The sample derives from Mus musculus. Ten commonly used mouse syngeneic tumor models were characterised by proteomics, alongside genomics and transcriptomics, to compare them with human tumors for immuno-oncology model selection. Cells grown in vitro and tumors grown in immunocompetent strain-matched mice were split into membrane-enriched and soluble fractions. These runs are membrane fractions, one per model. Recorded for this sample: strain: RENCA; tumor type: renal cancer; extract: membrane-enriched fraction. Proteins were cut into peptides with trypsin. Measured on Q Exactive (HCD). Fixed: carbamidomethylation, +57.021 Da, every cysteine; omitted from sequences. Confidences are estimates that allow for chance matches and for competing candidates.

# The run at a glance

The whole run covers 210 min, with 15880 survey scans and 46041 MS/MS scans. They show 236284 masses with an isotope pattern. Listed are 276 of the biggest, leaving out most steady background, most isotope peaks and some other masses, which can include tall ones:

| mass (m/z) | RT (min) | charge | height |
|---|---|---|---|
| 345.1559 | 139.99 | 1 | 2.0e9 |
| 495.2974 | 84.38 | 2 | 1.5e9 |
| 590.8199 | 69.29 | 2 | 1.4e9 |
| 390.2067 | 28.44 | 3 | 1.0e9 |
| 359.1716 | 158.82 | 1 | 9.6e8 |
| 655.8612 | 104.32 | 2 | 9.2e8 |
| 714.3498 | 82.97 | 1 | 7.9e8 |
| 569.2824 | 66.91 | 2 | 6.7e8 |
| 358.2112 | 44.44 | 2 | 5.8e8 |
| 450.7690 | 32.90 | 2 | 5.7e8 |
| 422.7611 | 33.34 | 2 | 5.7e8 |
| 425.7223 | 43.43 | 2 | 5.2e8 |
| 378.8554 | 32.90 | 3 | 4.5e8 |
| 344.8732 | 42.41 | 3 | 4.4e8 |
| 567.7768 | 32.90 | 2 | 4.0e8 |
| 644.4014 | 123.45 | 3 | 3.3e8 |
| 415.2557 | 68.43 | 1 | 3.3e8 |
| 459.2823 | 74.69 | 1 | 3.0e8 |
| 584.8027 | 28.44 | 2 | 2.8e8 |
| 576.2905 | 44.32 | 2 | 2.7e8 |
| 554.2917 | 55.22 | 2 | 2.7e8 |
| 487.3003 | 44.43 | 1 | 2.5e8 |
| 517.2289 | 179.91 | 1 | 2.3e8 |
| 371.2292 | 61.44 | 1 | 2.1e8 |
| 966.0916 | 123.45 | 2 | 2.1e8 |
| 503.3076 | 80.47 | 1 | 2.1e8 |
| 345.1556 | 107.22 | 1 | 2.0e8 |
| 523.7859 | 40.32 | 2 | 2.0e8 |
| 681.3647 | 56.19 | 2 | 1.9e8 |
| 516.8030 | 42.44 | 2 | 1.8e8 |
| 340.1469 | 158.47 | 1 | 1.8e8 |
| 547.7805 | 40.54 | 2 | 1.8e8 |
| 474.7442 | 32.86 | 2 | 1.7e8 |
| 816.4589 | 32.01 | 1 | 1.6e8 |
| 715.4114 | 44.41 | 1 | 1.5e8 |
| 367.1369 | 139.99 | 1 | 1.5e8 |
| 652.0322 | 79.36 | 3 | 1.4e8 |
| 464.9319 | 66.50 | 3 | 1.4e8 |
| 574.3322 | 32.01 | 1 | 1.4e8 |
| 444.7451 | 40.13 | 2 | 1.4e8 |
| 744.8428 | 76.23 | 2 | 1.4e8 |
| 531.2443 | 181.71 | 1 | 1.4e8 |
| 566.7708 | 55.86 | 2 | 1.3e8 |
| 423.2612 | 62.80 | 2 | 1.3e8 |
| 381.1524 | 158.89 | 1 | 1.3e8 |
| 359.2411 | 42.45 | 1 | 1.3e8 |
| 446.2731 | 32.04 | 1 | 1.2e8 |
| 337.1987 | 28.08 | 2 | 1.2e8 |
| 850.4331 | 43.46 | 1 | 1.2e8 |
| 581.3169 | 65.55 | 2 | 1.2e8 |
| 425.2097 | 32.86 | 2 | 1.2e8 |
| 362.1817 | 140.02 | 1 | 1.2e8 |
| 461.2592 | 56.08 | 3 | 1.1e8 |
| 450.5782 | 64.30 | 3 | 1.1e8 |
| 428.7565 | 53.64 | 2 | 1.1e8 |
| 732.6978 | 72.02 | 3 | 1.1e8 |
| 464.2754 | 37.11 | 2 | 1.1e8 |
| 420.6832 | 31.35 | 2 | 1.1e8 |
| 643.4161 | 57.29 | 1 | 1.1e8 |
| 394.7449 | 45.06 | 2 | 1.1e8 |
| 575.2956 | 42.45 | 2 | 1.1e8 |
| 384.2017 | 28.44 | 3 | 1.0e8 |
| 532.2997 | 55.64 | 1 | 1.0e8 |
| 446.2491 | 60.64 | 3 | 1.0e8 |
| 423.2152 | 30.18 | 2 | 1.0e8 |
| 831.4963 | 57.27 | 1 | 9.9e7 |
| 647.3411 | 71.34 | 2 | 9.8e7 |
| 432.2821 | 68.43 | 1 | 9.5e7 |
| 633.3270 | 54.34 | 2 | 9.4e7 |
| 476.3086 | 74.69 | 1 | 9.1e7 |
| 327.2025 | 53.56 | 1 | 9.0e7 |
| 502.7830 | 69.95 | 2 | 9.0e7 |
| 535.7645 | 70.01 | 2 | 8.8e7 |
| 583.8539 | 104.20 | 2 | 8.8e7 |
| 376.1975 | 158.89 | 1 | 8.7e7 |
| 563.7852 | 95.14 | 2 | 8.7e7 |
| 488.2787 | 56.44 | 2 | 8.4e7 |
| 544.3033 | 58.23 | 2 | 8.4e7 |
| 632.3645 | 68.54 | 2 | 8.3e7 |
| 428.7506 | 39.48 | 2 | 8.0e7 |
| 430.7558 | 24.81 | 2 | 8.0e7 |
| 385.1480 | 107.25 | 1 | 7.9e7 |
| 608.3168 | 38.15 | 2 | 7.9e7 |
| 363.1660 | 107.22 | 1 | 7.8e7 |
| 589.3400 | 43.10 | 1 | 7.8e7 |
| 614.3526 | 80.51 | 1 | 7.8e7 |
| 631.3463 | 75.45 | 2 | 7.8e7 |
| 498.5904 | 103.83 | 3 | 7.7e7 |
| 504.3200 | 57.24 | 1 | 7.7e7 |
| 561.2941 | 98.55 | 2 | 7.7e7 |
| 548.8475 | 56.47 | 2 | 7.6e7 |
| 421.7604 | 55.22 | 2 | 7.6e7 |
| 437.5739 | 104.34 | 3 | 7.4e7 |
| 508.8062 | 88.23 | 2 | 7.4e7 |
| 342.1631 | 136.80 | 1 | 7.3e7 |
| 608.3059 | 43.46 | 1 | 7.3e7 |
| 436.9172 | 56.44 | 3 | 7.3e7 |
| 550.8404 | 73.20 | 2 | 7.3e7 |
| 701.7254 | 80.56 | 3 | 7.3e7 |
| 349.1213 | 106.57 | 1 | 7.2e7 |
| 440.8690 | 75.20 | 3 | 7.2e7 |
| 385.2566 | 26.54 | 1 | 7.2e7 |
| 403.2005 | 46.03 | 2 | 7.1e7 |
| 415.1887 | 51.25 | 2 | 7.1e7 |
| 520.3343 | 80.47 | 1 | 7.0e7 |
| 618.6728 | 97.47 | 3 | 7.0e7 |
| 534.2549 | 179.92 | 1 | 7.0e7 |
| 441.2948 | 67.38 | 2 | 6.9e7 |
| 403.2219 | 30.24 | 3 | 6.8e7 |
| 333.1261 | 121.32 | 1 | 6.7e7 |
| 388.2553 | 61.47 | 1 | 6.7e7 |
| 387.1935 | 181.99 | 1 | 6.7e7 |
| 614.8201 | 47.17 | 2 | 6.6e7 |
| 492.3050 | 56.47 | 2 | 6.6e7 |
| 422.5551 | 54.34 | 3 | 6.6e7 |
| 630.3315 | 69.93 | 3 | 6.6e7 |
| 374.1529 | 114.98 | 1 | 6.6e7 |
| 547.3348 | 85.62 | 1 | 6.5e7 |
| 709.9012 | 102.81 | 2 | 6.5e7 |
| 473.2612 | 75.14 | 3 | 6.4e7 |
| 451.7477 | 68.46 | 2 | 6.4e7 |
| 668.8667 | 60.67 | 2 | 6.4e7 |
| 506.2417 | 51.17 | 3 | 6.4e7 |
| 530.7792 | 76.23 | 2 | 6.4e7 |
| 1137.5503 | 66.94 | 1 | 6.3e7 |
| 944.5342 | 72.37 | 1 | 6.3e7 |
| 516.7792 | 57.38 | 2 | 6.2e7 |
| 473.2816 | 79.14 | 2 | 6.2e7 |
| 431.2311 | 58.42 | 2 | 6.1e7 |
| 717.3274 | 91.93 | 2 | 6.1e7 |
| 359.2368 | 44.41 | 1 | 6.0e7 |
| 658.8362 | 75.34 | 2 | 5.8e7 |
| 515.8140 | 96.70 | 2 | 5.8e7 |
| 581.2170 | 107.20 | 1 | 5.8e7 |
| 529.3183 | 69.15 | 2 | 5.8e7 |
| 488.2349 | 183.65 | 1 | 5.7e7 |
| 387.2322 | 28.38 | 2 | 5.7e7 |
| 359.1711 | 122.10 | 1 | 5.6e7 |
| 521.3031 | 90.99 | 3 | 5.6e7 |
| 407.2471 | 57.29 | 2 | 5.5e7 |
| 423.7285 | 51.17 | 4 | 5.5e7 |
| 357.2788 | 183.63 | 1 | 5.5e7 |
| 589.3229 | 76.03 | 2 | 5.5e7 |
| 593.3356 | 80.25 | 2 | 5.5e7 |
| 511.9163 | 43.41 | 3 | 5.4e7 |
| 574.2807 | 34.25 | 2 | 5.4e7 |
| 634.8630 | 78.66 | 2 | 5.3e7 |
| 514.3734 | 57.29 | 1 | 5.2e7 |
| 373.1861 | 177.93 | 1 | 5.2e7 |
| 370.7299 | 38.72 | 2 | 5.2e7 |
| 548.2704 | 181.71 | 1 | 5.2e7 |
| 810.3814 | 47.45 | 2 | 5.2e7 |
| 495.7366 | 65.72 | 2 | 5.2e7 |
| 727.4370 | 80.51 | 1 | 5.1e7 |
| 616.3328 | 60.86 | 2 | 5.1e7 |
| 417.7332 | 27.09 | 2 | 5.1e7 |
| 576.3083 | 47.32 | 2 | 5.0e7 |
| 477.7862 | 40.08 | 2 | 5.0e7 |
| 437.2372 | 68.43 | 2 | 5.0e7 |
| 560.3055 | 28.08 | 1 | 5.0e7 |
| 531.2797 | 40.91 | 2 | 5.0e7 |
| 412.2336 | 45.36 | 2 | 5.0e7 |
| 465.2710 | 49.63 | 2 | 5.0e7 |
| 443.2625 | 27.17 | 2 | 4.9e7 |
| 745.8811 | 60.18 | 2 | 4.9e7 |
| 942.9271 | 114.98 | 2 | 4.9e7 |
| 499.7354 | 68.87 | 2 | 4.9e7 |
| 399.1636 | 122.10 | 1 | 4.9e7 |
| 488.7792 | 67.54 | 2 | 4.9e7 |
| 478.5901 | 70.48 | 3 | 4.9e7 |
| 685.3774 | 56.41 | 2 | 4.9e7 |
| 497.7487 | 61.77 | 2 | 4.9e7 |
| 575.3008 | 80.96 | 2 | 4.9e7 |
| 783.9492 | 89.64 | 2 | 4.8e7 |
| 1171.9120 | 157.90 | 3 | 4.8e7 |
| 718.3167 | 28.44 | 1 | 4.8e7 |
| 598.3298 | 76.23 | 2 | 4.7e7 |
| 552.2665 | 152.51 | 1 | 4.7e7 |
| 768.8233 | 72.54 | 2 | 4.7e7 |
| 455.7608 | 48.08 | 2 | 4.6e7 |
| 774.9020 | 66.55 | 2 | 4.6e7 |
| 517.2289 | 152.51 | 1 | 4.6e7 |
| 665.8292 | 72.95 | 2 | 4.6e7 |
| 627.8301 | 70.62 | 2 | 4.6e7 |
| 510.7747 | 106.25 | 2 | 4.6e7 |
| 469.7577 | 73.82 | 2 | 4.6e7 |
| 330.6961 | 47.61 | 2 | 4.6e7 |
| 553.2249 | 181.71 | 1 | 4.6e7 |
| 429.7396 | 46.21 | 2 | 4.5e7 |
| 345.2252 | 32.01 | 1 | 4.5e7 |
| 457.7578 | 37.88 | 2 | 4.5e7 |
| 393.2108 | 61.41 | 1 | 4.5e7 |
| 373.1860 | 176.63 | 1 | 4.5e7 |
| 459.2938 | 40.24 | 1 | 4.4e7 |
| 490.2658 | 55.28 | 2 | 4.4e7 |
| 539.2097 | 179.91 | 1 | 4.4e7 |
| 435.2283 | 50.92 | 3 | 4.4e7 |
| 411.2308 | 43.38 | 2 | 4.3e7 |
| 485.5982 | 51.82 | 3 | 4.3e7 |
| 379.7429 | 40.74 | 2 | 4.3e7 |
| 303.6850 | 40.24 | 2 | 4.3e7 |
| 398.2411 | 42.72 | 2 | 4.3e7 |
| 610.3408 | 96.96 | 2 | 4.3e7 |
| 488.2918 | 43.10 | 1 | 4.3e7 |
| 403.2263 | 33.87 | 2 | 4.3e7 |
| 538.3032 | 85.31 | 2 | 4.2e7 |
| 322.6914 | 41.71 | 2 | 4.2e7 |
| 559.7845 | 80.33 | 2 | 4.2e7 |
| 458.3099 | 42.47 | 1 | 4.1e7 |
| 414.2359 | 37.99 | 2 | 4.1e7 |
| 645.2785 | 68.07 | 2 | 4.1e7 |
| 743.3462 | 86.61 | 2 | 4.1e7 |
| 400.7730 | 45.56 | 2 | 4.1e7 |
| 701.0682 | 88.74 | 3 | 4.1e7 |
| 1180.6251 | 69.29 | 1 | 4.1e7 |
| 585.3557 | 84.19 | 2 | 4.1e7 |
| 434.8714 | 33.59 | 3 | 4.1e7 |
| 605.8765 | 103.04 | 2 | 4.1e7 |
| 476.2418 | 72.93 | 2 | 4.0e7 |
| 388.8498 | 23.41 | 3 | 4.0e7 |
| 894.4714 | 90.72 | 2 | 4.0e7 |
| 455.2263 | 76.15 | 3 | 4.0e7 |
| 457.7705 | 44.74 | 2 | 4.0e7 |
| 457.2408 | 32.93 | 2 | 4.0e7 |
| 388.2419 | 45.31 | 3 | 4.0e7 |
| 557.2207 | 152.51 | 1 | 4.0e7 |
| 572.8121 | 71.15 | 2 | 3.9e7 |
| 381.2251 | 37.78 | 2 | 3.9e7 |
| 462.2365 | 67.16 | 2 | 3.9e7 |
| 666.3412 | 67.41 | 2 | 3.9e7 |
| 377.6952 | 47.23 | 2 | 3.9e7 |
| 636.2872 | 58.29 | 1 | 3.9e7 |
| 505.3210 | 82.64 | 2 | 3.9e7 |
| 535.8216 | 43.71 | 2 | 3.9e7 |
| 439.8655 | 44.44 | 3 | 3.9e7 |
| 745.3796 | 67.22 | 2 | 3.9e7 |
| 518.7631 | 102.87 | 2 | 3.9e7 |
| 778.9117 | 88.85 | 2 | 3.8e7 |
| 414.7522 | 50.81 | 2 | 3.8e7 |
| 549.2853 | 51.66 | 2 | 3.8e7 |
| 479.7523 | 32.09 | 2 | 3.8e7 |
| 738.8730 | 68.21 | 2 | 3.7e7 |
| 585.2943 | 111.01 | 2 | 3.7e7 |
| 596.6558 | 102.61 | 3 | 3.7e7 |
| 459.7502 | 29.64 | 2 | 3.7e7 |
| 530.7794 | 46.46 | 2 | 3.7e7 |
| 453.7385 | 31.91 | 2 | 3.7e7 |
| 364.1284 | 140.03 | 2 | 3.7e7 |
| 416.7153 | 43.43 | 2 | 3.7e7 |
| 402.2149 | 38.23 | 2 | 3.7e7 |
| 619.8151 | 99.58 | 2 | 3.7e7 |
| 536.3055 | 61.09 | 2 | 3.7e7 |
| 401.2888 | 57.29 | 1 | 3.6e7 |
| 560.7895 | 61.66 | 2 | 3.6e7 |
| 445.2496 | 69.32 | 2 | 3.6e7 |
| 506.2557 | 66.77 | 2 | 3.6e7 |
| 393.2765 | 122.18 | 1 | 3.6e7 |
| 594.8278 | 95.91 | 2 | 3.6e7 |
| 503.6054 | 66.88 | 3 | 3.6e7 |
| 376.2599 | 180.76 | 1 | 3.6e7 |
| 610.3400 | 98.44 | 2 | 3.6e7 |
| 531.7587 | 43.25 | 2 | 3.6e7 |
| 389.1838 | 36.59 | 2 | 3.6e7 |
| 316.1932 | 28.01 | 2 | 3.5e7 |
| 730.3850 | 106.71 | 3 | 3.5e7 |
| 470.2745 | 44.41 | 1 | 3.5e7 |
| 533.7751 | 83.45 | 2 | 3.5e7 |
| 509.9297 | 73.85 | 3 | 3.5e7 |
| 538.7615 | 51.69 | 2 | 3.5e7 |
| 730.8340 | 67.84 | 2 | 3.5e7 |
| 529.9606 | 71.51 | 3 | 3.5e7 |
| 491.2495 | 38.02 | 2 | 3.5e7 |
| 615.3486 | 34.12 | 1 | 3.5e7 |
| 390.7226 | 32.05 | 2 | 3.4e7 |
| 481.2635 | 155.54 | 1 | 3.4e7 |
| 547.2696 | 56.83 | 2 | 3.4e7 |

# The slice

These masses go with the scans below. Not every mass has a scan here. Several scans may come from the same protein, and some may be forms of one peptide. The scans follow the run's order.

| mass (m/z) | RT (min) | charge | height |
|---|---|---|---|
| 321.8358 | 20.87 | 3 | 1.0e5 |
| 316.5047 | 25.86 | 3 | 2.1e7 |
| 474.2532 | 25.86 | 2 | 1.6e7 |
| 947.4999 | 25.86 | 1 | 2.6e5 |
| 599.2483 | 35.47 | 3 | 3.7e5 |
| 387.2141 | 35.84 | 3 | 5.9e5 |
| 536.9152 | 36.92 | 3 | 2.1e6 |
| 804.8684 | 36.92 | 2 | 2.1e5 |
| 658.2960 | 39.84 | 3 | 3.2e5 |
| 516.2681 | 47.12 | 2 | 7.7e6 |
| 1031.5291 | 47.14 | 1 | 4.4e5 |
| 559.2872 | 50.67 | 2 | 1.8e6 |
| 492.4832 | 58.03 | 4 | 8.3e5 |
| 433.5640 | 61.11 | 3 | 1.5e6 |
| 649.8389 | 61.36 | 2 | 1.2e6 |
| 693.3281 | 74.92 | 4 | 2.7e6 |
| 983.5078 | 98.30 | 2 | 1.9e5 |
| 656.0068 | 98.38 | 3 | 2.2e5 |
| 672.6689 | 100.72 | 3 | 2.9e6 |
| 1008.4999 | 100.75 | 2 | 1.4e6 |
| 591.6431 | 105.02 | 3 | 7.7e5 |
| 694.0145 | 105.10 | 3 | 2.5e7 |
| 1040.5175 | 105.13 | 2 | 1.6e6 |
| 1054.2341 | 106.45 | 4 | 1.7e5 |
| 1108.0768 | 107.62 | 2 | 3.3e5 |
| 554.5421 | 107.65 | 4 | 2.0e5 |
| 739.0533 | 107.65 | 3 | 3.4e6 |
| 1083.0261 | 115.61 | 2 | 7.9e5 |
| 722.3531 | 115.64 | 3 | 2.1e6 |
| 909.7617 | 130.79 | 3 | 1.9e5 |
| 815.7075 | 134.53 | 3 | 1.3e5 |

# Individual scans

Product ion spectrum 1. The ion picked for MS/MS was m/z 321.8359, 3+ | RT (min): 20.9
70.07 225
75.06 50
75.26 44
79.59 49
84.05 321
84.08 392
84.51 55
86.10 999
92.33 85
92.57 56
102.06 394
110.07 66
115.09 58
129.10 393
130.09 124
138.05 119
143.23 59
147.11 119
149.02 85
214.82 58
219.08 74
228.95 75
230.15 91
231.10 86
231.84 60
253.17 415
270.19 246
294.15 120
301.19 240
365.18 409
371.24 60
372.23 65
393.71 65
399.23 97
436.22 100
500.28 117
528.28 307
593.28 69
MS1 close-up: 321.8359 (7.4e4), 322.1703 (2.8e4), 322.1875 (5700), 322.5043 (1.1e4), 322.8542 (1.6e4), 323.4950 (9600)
Candidate peptides:
1. LREEAAM[Oxidation]K 0.99
Matched peaks:
m/z 84.05: imm. E-H2O
m/z 84.08: imm. K-NH3
m/z 86.10: imm. L/I
m/z 102.06: imm. E
m/z 129.10: y1-H2O
m/z 130.09: y1-NH3
m/z 147.11: y1
m/z 219.08: int. AM[Oxidation]
m/z 230.15: y2-CH4SO
m/z 253.17: b2-NH3
m/z 270.19: b2
m/z 294.15: y2
m/z 301.19: y3-CH4SO
m/z 365.18: y3
m/z 371.24: a3
m/z 372.23: y4-CH4SO
m/z 399.23: b3
m/z 436.22: y4
m/z 500.28: a4
m/z 528.28: b4

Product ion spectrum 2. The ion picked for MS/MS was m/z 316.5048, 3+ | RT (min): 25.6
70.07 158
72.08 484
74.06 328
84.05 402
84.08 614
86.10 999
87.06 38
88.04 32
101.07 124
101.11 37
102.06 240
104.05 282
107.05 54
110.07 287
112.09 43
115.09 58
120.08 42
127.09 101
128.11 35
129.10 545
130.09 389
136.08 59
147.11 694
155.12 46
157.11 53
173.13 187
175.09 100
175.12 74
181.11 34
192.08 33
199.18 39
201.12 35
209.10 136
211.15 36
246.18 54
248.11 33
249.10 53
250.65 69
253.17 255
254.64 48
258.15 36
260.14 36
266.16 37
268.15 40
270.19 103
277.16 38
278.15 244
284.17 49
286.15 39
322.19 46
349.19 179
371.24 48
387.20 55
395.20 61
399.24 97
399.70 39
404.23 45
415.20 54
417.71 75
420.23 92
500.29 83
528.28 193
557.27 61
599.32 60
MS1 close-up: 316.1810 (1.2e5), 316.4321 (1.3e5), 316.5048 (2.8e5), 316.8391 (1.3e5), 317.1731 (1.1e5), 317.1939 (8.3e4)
Relative to scan 1, this peptide measures about 15.99 Da lighter. The peaks in common include that scan's b2, b3, b4 and y1. Moved by the same mass: that scan's y2 to 278.15, y3 to 349.19, y4 to 420.23.
Candidate peptides:
1. LREEAAMK 0.99
Matched peaks:
m/z 74.06: y1²⁺
m/z 84.05: imm. E-H2O
m/z 84.08: imm. K-NH3
m/z 86.10: imm. L/I
m/z 101.11: imm. K
m/z 102.06: imm. E
m/z 104.05: imm. M
m/z 112.09: imm. R-NH3
m/z 127.09: b2-NH3²⁺
m/z 129.10: y1-H2O
m/z 130.09: y1-NH3
m/z 147.11: y1
m/z 253.17: b2-NH3
m/z 260.14: y2-H2O
m/z 270.19: b2
m/z 278.15: y2
m/z 286.15: int. RE
m/z 349.19: y3
m/z 371.24: a3
m/z 399.24: b3
m/z 415.20: int. REE
m/z 417.71: y7²⁺
m/z 420.23: y4
m/z 500.29: a4
m/z 528.28: b4
m/z 599.32: b5

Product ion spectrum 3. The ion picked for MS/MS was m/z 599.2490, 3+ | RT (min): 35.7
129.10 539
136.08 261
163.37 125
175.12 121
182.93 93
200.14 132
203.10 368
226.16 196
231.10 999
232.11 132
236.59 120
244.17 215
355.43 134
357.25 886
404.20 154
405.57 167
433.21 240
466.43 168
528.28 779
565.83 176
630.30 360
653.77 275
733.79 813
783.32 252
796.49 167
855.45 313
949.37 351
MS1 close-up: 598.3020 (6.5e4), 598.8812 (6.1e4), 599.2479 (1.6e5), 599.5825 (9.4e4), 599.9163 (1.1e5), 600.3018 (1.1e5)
Candidate peptides:
1. TEVCGGDKGPCCACPK 0.90
Matched peaks:
m/z 129.10: y1-H2O
m/z 203.10: a2
m/z 226.16: y2-H2O
m/z 231.10: b2
m/z 244.17: y2
m/z 404.20: y3
m/z 653.77: y12²⁺
m/z 733.79: y13²⁺
m/z 783.32: y14²⁺
m/z 949.37: y8

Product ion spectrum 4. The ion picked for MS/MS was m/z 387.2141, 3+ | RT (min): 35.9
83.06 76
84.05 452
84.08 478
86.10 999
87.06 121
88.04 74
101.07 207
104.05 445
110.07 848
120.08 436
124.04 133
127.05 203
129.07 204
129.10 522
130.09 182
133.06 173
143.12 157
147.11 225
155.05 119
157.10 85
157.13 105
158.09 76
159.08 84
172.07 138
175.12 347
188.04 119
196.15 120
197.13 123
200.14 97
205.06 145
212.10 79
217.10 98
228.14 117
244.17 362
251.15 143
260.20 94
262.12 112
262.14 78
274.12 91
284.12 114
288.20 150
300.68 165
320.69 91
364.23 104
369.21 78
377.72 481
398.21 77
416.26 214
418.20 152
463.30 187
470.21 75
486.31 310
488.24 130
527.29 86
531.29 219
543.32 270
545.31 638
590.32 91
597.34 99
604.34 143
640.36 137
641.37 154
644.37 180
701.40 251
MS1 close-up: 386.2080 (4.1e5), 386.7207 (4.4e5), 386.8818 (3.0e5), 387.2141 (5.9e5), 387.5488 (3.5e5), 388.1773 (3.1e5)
Candidate peptides:
1. GNFNIQPNKK 0.90
Matched peaks:
m/z 84.05: imm. Q-NH3
m/z 84.08: imm. K-NH3
m/z 86.10: imm. L/I
m/z 87.06: imm. N
m/z 101.07: imm. Q
m/z 120.08: imm. F
m/z 129.10: y1-H2O
m/z 130.09: y1-NH3
m/z 147.11: y1
m/z 155.05: b2-NH3
m/z 172.07: b2
m/z 486.31: y4
m/z 597.34: y5-NH3

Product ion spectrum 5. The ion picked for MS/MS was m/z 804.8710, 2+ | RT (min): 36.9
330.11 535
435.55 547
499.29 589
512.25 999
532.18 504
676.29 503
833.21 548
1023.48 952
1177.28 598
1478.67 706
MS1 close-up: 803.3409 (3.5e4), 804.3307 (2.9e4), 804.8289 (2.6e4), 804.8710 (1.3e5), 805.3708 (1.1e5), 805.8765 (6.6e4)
Candidate peptides:
1. AAAADGEPLHNEEER 0.60
Matched peaks:
m/z 512.25: y8²⁺
m/z 676.29: y5
m/z 1023.48: y8

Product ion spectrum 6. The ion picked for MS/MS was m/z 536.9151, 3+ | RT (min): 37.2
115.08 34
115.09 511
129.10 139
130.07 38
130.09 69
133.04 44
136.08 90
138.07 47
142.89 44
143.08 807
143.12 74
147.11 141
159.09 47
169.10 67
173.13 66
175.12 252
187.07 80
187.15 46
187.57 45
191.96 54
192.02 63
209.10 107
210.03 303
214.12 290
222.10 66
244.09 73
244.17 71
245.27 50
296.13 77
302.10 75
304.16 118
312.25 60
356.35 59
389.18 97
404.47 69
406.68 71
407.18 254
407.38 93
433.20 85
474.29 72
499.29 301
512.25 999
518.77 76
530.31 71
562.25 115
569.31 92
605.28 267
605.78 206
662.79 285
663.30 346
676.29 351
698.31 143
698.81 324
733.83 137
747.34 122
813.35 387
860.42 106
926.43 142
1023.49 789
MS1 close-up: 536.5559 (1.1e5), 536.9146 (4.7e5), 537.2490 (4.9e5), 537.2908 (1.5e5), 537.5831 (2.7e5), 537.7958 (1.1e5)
Candidate peptides:
1. AAAADGEPLHNEEER 0.99
Matched peaks:
m/z 115.09: a2
m/z 143.08: b2
m/z 175.12: y1
m/z 187.07: int. AD
m/z 214.12: b3
m/z 244.09: int. NE
m/z 302.10: int. DGE
m/z 304.16: y2
m/z 407.18: y6²⁺
m/z 433.20: y3
m/z 512.25: y8²⁺
m/z 562.25: y4
m/z 605.28: y10²⁺
m/z 662.79: y11²⁺
m/z 663.30: y11²⁺ iso1
m/z 676.29: y5
m/z 698.31: y12²⁺
m/z 733.83: y13²⁺
m/z 813.35: y6
m/z 926.43: y7
m/z 1023.49: y8

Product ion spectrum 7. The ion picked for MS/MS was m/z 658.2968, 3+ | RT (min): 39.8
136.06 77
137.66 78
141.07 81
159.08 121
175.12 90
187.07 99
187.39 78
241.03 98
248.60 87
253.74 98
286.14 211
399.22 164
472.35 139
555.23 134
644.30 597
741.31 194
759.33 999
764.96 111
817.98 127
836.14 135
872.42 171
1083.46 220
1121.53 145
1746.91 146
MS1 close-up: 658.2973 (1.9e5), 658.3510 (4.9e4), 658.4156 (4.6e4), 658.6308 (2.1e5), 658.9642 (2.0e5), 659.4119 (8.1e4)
Candidate peptides:
1. ADGTCHVTTASLDGESSHK 0.90
Matched peaks:
m/z 159.08: a2
m/z 187.07: b2
m/z 286.14: int. LDG
m/z 644.30: y6
m/z 759.33: y7
m/z 872.42: y8
m/z 1083.46: b11-H2O

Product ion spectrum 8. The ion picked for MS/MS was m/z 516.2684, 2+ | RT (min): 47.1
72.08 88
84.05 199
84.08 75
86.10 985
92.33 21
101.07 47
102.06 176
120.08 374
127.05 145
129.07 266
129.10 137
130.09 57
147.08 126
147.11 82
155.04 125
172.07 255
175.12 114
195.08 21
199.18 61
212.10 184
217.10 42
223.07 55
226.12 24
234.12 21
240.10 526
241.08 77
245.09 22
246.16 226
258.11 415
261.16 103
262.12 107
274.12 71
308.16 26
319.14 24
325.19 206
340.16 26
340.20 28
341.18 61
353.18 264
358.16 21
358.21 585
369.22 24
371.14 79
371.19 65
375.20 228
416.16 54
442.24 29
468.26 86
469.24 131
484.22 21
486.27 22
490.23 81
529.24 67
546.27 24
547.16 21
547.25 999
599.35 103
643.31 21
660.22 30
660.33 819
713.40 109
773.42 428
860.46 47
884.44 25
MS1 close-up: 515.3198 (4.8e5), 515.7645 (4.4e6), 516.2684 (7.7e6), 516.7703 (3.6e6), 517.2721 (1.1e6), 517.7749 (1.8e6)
Relative to scan 4, the neutral mass is about 128.10 Da lighter. Recurring here: scan 4's b2 and y1. Shifted by that mass: scan 4's y4 to 358.21 (y3 here).
Candidate peptides:
1. GNFNIQPNK 0.99
Matched peaks:
m/z 84.05: imm. Q-NH3
m/z 84.08: imm. K-NH3
m/z 86.10: imm. L/I
m/z 101.07: imm. Q
m/z 120.08: imm. F
m/z 129.10: y1-H2O
m/z 130.09: y1-NH3
m/z 147.11: y1
m/z 155.04: b2-NH3
m/z 172.07: b2
m/z 261.16: y2
m/z 319.14: b3
m/z 340.16: int. QPN
m/z 340.20: y3-H2O
m/z 341.18: y3-NH3
m/z 358.21: y3
m/z 416.16: b4-NH3
m/z 468.26: y4-H2O
m/z 469.24: y4-NH3
m/z 486.27: y4
m/z 529.24: b5-NH3
m/z 546.27: b5
m/z 599.35: y5
m/z 713.40: y6
m/z 860.46: y7

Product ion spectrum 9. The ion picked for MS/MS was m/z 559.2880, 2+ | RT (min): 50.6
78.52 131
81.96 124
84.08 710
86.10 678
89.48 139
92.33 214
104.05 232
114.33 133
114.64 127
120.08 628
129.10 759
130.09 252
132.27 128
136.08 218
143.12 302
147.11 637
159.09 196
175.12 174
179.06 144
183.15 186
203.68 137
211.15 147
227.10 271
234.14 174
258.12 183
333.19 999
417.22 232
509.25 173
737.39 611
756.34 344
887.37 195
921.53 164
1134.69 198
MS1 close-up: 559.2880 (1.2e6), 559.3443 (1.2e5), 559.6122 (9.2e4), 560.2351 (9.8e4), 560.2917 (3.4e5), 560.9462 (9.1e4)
Candidate peptides: no confident match

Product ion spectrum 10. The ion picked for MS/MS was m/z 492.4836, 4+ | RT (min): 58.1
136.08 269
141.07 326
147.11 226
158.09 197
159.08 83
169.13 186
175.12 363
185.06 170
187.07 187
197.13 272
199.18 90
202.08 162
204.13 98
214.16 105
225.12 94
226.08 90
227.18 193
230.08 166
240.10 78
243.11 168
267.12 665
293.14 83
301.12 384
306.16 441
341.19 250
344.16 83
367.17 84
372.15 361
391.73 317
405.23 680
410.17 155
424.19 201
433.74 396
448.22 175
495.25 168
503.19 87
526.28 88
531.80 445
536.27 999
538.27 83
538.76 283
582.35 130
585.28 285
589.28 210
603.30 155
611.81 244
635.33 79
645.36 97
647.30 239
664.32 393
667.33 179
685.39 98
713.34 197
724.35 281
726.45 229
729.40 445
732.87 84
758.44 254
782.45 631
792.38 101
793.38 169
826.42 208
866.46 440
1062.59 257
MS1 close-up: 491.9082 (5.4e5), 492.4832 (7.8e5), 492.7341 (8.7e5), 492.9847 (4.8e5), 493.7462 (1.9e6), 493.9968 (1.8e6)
Candidate peptides:
1. ADNAMNQCPVHFIQHGK 0.99
Matched peaks:
m/z 147.11: y1
m/z 159.08: a2
m/z 187.07: b2
m/z 204.13: y2
m/z 301.12: b3
m/z 341.19: y3
m/z 344.16: a4
m/z 372.15: b4
m/z 433.74: y7²⁺
m/z 503.19: b5
m/z 526.28: int. HFIQ
m/z 531.80: y9²⁺
m/z 603.30: y10-NH3²⁺
m/z 611.81: y10²⁺
m/z 667.33: y11-NH3²⁺
m/z 724.35: y12-NH3²⁺
m/z 729.40: y6
m/z 732.87: y12²⁺
m/z 866.46: y7
m/z 1062.59: y9

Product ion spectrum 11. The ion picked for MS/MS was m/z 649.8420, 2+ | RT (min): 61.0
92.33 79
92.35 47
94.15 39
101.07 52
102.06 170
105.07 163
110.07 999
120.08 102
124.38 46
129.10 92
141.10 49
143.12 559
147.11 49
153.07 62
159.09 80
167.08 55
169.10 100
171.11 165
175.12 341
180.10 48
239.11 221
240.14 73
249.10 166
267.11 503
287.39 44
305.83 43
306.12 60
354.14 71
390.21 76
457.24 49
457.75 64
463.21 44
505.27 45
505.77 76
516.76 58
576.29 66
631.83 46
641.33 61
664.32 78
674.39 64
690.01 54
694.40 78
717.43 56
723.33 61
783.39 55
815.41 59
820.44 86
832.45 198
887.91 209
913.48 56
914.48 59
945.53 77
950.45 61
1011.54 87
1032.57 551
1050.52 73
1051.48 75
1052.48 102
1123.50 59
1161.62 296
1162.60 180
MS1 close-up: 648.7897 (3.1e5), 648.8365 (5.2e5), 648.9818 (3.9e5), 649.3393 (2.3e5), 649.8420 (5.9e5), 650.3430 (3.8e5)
Candidate peptides:
1. HESLTSLNLER 0.99
Matched peaks:
m/z 102.06: imm. E
m/z 110.07: imm. H
m/z 175.12: y1
m/z 239.11: a2
m/z 249.10: b2-H2O
m/z 267.11: b2
m/z 354.14: b3
m/z 832.45: y7
m/z 945.53: y8
m/z 1032.57: y9
m/z 1161.62: y10

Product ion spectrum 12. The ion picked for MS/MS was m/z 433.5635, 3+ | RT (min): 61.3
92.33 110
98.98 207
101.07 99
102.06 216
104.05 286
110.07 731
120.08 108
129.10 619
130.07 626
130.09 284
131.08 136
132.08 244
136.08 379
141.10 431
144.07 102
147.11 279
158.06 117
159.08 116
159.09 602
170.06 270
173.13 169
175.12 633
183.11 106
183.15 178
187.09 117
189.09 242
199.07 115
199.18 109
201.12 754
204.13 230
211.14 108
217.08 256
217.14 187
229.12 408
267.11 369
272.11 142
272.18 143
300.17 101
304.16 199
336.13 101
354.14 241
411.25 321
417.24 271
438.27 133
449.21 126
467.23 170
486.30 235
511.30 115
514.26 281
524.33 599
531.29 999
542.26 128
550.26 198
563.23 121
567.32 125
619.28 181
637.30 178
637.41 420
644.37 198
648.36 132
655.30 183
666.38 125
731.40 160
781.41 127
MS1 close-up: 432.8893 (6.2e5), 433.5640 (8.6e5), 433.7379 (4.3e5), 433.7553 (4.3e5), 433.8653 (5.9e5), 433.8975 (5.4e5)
Same neutral mass as scan 11, at another charge and at about the same time. Recurring here: that scan's b2, b3 and y1.
Candidate peptides:
1. HESLTSLNLER 0.99
Matched peaks:
m/z 102.06: imm. E
m/z 110.07: imm. H
m/z 175.12: y1
m/z 267.11: b2
m/z 304.16: y2
m/z 336.13: b3-H2O
m/z 354.14: b3
m/z 417.24: y3
m/z 449.21: b4-H2O
m/z 467.23: b4
m/z 514.26: y4-NH3
m/z 531.29: y4
m/z 550.26: b5-H2O
m/z 637.30: b6-H2O
m/z 644.37: y5
m/z 655.30: b6
m/z 731.40: y6

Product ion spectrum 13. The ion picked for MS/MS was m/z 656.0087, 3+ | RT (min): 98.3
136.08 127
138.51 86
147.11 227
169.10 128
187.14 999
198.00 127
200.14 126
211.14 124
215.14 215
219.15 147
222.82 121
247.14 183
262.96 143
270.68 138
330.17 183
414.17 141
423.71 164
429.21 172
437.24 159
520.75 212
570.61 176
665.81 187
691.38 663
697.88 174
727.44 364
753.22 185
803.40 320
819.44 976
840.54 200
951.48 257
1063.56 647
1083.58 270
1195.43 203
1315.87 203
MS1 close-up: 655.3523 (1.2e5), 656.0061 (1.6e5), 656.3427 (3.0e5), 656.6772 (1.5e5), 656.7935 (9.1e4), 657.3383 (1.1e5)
Candidate peptides:
1. TIDSVTSAQMLQGCTILK 0.90
Matched peaks:
m/z 147.11: y1
m/z 187.14: y3²⁺
m/z 215.14: b2
m/z 330.17: b3
m/z 691.38: y6
m/z 819.44: y7
m/z 1063.56: y9

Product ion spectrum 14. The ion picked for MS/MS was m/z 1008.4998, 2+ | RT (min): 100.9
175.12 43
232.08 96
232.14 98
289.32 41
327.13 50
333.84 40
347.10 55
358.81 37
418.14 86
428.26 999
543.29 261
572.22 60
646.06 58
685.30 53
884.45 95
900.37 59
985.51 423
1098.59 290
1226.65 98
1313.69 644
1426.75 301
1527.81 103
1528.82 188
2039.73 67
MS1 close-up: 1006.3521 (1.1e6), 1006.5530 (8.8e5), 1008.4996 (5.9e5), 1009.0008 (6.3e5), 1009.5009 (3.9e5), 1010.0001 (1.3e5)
Candidate peptides:
1. ACADATLSQITNNIDPVGR 0.99
Matched peaks:
m/z 175.12: y1
m/z 232.08: b2
m/z 232.14: y2
m/z 347.10: int. CAD
m/z 418.14: b4
m/z 428.26: y4
m/z 543.29: y5
m/z 572.22: b6-H2O
m/z 685.30: b7-H2O
m/z 884.45: y8
m/z 985.51: y9
m/z 1098.59: y10
m/z 1226.65: y11
m/z 1313.69: y12
m/z 1426.75: y13
m/z 1527.81: y14
m/z 1528.82: y14 iso1

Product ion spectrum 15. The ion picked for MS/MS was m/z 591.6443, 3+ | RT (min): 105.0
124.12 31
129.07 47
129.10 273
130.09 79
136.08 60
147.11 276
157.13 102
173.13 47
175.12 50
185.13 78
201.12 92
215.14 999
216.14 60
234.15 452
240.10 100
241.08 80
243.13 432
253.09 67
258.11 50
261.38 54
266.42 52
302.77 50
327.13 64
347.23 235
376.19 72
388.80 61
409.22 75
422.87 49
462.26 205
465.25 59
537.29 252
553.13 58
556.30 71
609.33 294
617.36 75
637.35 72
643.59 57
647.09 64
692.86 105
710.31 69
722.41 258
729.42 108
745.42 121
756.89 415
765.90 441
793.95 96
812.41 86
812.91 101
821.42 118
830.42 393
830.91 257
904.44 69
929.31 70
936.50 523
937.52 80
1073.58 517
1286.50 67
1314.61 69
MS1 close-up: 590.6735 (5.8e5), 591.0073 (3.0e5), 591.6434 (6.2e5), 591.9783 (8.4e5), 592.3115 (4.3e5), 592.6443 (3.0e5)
Candidate peptides:
1. LEEQSLHDVLFDLSK 0.99
Matched peaks:
m/z 129.10: y1-H2O
m/z 130.09: y1-NH3
m/z 147.11: y1
m/z 173.13: int. SL-CO
m/z 201.12: int. SL
m/z 215.14: a2
m/z 234.15: y2
m/z 240.10: int. EQ-H2O
m/z 243.13: b2
m/z 253.09: int. HD
m/z 258.11: int. EQ
m/z 347.23: y3
m/z 376.19: int. LFD
m/z 462.26: y4
m/z 465.25: int. LHDV
m/z 537.29: y9²⁺
m/z 609.33: y5
m/z 637.35: y11²⁺
m/z 692.86: y12-NH3²⁺
m/z 722.41: y6
m/z 756.89: y13-H2O²⁺
m/z 765.90: y13²⁺
m/z 821.42: y14-H2O²⁺
m/z 830.42: y14²⁺
m/z 936.50: y8
m/z 1073.58: y9

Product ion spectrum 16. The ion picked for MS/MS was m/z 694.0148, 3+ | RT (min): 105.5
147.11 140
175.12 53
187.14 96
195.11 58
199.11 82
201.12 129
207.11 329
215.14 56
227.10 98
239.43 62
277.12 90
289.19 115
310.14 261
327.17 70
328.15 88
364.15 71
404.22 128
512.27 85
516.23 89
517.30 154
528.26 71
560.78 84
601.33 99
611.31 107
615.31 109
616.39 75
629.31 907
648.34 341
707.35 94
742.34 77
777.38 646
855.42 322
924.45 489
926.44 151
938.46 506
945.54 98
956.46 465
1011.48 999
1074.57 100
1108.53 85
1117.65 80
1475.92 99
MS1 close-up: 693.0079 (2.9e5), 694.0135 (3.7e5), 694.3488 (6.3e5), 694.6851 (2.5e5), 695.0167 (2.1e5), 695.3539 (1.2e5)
Candidate peptides:
1. KEEEIPETISFEMLDAAK 0.99
Matched peaks:
m/z 147.11: y1
m/z 187.14: int. TI-CO
m/z 199.11: int. PE-CO
m/z 201.12: y2-NH3
m/z 215.14: int. TI
m/z 227.10: int. PE
m/z 277.12: int. FE
m/z 289.19: y3
m/z 310.14: int. PET-H2O
m/z 328.15: int. PET
m/z 364.15: int. SFE
m/z 404.22: y4
m/z 516.23: b4
m/z 517.30: y5
m/z 611.31: b5-H2O
m/z 629.31: b5
m/z 648.34: y6
m/z 777.38: y7
m/z 855.42: b7
m/z 924.45: y8
m/z 938.46: b8-H2O
m/z 956.46: b8
m/z 1011.48: y9

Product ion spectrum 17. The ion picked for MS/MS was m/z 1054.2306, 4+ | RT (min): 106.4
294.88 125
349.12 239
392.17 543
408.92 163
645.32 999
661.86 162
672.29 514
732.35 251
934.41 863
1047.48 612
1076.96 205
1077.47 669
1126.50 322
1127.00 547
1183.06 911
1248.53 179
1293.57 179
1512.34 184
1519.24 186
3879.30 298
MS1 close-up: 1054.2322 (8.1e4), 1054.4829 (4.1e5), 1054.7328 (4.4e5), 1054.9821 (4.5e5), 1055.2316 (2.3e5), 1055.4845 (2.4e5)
Candidate peptides:
1. ECCIEGHVYVPHVICNGQVLPDSSGIDMIDSSPGVCGR 0.60
Matched peaks:
m/z 392.17: y3
m/z 645.32: y6
m/z 732.35: y7
m/z 934.41: y9
m/z 1047.48: y10
m/z 1076.96: b18²⁺
m/z 1126.50: b19²⁺
m/z 1127.00: b19²⁺ iso1
m/z 1183.06: b20²⁺
m/z 1293.57: y12

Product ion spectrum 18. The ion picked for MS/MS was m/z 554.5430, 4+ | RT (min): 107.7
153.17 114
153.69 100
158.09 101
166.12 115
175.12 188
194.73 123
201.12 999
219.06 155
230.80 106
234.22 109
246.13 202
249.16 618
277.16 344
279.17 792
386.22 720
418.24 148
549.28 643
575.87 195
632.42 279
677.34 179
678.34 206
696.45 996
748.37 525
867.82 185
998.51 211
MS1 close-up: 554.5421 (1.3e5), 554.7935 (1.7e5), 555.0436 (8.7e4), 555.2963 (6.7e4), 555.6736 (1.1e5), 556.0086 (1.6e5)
Candidate peptides:
1. DIILREDLEELQAQYPNR 0.90
Matched peaks:
m/z 158.09: y1-NH3
m/z 175.12: y1
m/z 201.12: a2
m/z 386.22: y3
m/z 549.28: y4
m/z 677.34: y5
m/z 748.37: y6

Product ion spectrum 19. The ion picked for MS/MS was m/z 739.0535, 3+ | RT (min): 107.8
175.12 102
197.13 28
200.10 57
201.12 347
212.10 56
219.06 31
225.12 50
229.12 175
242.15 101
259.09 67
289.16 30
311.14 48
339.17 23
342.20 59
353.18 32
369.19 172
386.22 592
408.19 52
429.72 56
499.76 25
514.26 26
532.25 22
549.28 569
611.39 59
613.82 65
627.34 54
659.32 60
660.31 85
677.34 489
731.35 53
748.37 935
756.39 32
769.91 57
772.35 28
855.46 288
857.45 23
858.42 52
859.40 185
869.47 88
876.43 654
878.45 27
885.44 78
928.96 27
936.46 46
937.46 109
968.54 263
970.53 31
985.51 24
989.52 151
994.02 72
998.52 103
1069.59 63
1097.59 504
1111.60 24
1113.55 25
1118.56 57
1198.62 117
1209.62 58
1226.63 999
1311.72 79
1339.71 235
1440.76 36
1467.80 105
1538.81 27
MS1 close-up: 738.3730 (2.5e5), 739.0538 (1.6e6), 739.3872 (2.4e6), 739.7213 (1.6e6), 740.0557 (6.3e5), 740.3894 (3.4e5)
The same neutral mass as scan 18, in a different charge state and at about the same time. Shared peaks include scan 18's y1, y3, y4, y5 and y6.
Candidate peptides:
1. DIILREDLEELQAQYPNR 0.99
Matched peaks:
m/z 175.12: y1
m/z 200.10: int. QA
m/z 201.12: a2
m/z 212.10: int. PN
m/z 229.12: b2
m/z 242.15: int. LQ
m/z 259.09: int. EE
m/z 289.16: y2
m/z 342.20: b3
m/z 369.19: y3-NH3
m/z 386.22: y3
m/z 514.26: int. LRED
m/z 532.25: y4-NH3
m/z 549.28: y4
m/z 611.39: b5
m/z 613.82: b10²⁺
m/z 660.31: y5-NH3
m/z 677.34: y5
m/z 731.35: y6-NH3
m/z 748.37: y6
m/z 769.91: b13²⁺
m/z 855.46: b7
m/z 859.40: y7-NH3
m/z 876.43: y7
m/z 928.96: y15-NH3²⁺
m/z 968.54: b8
m/z 985.51: y16-NH3²⁺
m/z 989.52: y8
m/z 994.02: y16²⁺
m/z 1069.59: a9
m/z 1097.59: b9
m/z 1118.56: y9
m/z 1226.63: b10
m/z 1311.72: a11
m/z 1339.71: b11
m/z 1538.81: b13

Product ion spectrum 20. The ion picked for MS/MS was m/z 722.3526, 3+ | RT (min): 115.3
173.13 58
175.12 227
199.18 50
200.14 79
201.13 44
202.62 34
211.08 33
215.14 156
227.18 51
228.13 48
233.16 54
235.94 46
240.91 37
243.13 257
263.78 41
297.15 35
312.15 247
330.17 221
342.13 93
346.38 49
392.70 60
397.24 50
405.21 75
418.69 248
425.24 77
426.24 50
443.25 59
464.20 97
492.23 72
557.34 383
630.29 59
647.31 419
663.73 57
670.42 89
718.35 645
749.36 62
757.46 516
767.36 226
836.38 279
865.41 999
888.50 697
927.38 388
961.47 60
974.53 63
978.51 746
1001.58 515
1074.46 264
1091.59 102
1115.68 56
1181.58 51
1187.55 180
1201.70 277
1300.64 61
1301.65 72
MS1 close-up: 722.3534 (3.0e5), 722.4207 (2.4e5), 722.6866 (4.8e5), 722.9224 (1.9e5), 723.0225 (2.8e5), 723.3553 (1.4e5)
Candidate peptides:
1. VPEDPTQCFLLFANQTER 0.99
Matched peaks:
m/z 175.12: y1
m/z 199.18: int. LL-CO
m/z 227.18: int. LL
m/z 342.13: int. PED
m/z 405.21: y3
m/z 630.29: y5-NH3
m/z 647.31: y5
m/z 718.35: y6
m/z 749.36: b7-H2O
m/z 767.36: b7
m/z 865.41: y7
m/z 927.38: b8
m/z 961.47: y8-NH3
m/z 978.51: y8
m/z 1074.46: b9
m/z 1091.59: y9
m/z 1187.55: b10
m/z 1300.64: b11
m/z 1301.65: b11 iso1
Probable co-eluting peptide: IESILMSLPLTAR/2 at m/z 722.42, with b2 243.13, b3 330.17, b4 443.25, y5 557.34, y6 670.42, y7 757.46, y8 888.50, y9 1001.58, y11 1201.70

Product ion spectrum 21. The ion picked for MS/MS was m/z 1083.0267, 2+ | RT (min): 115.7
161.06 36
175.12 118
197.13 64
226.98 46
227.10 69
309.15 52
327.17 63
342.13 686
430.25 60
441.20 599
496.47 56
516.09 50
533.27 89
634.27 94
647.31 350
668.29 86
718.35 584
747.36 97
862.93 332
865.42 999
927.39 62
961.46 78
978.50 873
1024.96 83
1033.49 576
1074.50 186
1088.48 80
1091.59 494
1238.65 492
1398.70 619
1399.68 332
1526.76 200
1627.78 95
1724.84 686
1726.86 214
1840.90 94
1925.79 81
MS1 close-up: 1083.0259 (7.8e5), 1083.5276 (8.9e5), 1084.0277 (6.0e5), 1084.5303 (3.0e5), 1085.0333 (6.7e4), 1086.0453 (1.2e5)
Same neutral mass as scan 20, at another charge and at about the same time. Shared peaks include that scan's b8, y1, y5, y6, y7, y8 and y9.
Candidate peptides:
1. VPEDPTQCFLLFANQTER 0.99
Matched peaks:
m/z 175.12: y1
m/z 197.13: b2
m/z 227.10: int. PE
m/z 309.15: int. PTQ-H2O
m/z 327.17: int. PTQ
m/z 342.13: int. PED
m/z 441.20: b4
m/z 533.27: y4
m/z 647.31: y5
m/z 718.35: y6
m/z 862.93: y14²⁺
m/z 865.42: y7
m/z 927.39: b8
m/z 961.46: y8-NH3
m/z 978.50: y8
m/z 1024.96: y17-NH3²⁺
m/z 1033.49: y17²⁺
m/z 1074.50: precursor-NH3²⁺
m/z 1091.59: y9
m/z 1238.65: y10
m/z 1398.70: y11
m/z 1526.76: y12
m/z 1627.78: y13
m/z 1724.84: y14

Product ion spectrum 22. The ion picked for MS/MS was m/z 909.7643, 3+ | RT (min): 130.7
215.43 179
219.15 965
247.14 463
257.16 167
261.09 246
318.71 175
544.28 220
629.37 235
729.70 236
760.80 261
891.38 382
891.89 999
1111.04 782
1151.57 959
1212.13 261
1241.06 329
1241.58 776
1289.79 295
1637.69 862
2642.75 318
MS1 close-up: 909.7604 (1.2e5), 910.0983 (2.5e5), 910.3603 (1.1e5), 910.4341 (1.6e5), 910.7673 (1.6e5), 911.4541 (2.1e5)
Candidate peptides:
1. FVMEGGLLDKPDNCPDMLFELMR 0.60
Matched peaks:
m/z 219.15: a2
m/z 247.14: b2
m/z 261.09: int. ME
m/z 1111.04: y19²⁺
m/z 1151.57: y9
m/z 1241.06: y21²⁺
m/z 1637.69: y13

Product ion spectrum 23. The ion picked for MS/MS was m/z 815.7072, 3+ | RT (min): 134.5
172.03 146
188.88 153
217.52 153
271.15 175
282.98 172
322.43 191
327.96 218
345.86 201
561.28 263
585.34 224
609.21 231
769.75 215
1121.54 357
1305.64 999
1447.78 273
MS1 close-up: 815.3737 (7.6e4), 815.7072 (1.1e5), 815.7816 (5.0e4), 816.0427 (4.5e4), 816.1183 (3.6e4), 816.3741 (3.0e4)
Candidate peptides:
1. CGFLLWCMAPSPANGAEMLYR at M+1 0.60
Matched peaks:
m/z 561.28: y10²⁺
m/z 1121.54: y10
m/z 1305.64: y12

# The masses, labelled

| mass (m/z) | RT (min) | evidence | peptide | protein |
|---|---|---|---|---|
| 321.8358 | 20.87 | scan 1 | LREEAAM[Oxidation]K | Fam162a |
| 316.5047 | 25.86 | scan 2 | LREEAAMK | Fam162a |
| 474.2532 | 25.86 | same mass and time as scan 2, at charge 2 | LREEAAMK | Fam162a |
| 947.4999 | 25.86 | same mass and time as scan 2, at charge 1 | LREEAAMK | Fam162a |
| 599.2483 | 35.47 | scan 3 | TEVCGGDKGPCCACPK | Igf1r |
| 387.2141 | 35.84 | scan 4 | GNFNIQPNKK | Cyb5r1 |
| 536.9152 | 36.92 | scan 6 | AAAADGEPLHNEEER | Ddrgk1 |
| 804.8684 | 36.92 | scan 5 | AAAADGEPLHNEEER (uncertain) | Ddrgk1, if the peptide is right |
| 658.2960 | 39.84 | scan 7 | ADGTCHVTTASLDGESSHK | Atp11a |
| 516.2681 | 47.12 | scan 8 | GNFNIQPNK | Cyb5r1 |
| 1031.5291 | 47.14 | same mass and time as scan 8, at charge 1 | GNFNIQPNK | Cyb5r1 |
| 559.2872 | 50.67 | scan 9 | unassigned | - |
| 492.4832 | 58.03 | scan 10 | ADNAMNQCPVHFIQHGK | Atp11a |
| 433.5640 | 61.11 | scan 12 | HESLTSLNLER | Fam162a |
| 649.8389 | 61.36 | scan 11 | HESLTSLNLER | Fam162a |
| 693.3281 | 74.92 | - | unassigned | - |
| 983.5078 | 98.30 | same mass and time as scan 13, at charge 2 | TIDSVTSAQMLQGCTILK | Igf1r |
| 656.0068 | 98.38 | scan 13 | TIDSVTSAQMLQGCTILK | Igf1r |
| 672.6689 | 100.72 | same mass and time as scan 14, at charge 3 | ACADATLSQITNNIDPVGR | Gnb1 |
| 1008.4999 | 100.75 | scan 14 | ACADATLSQITNNIDPVGR | Gnb1 |
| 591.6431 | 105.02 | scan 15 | LEEQSLHDVLFDLSK | Atp11a |
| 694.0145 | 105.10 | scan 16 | KEEEIPETISFEMLDAAK | Fam162a |
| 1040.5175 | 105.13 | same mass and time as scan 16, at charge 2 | KEEEIPETISFEMLDAAK | Fam162a |
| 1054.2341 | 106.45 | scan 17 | ECCIEGHVYVPHVICNGQVLPDSSGIDMIDSSPGVCGR (uncertain) | Atp11a, if the peptide is right |
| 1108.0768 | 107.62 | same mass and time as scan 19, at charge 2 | DIILREDLEELQAQYPNR | Cyb5r1 |
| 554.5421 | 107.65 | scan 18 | DIILREDLEELQAQYPNR | Cyb5r1 |
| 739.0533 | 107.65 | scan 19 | DIILREDLEELQAQYPNR | Cyb5r1 |
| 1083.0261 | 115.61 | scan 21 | VPEDPTQCFLLFANQTER | Cyb5r1 |
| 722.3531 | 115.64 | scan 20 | VPEDPTQCFLLFANQTER | Cyb5r1 |
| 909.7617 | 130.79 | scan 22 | FVMEGGLLDKPDNCPDMLFELMR (uncertain) | Igf1r, if the peptide is right |
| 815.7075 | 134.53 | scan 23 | CGFLLWCMAPSPANGAEMLYR at M+1 (uncertain) | Reep5, if the peptide is right |

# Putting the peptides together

- Scans 1, 2, 11, 12 and 16: 3 peptides of Protein FAM162A (Fam162a, Q9D6U8). These scans cover residues 80-97, 130-140 and 144-151 of its 155 residues.
- Scans 3 and 13: 2 peptides of Insulin-like growth factor 1 receptor (Igf1r, Q60751). These scans cover residues 341-358 and 690-705 of its 1373 residues. Scan 22 may belong here too.
- Scans 4, 8, 18, 19, 20 and 21: 4 peptides of NADH-cytochrome b5 reductase 1 (Cyb5r1, Q9DB73). These scans cover residues 159-168 and 201-236 of its 305 residues.
- Scans 7, 10 and 15: 3 peptides of Phospholipid-transporting ATPase IH (Atp11a, P98197). These scans cover residues 121-137, 172-190 and 720-734 of its 1187 residues. Scan 17 may belong here too.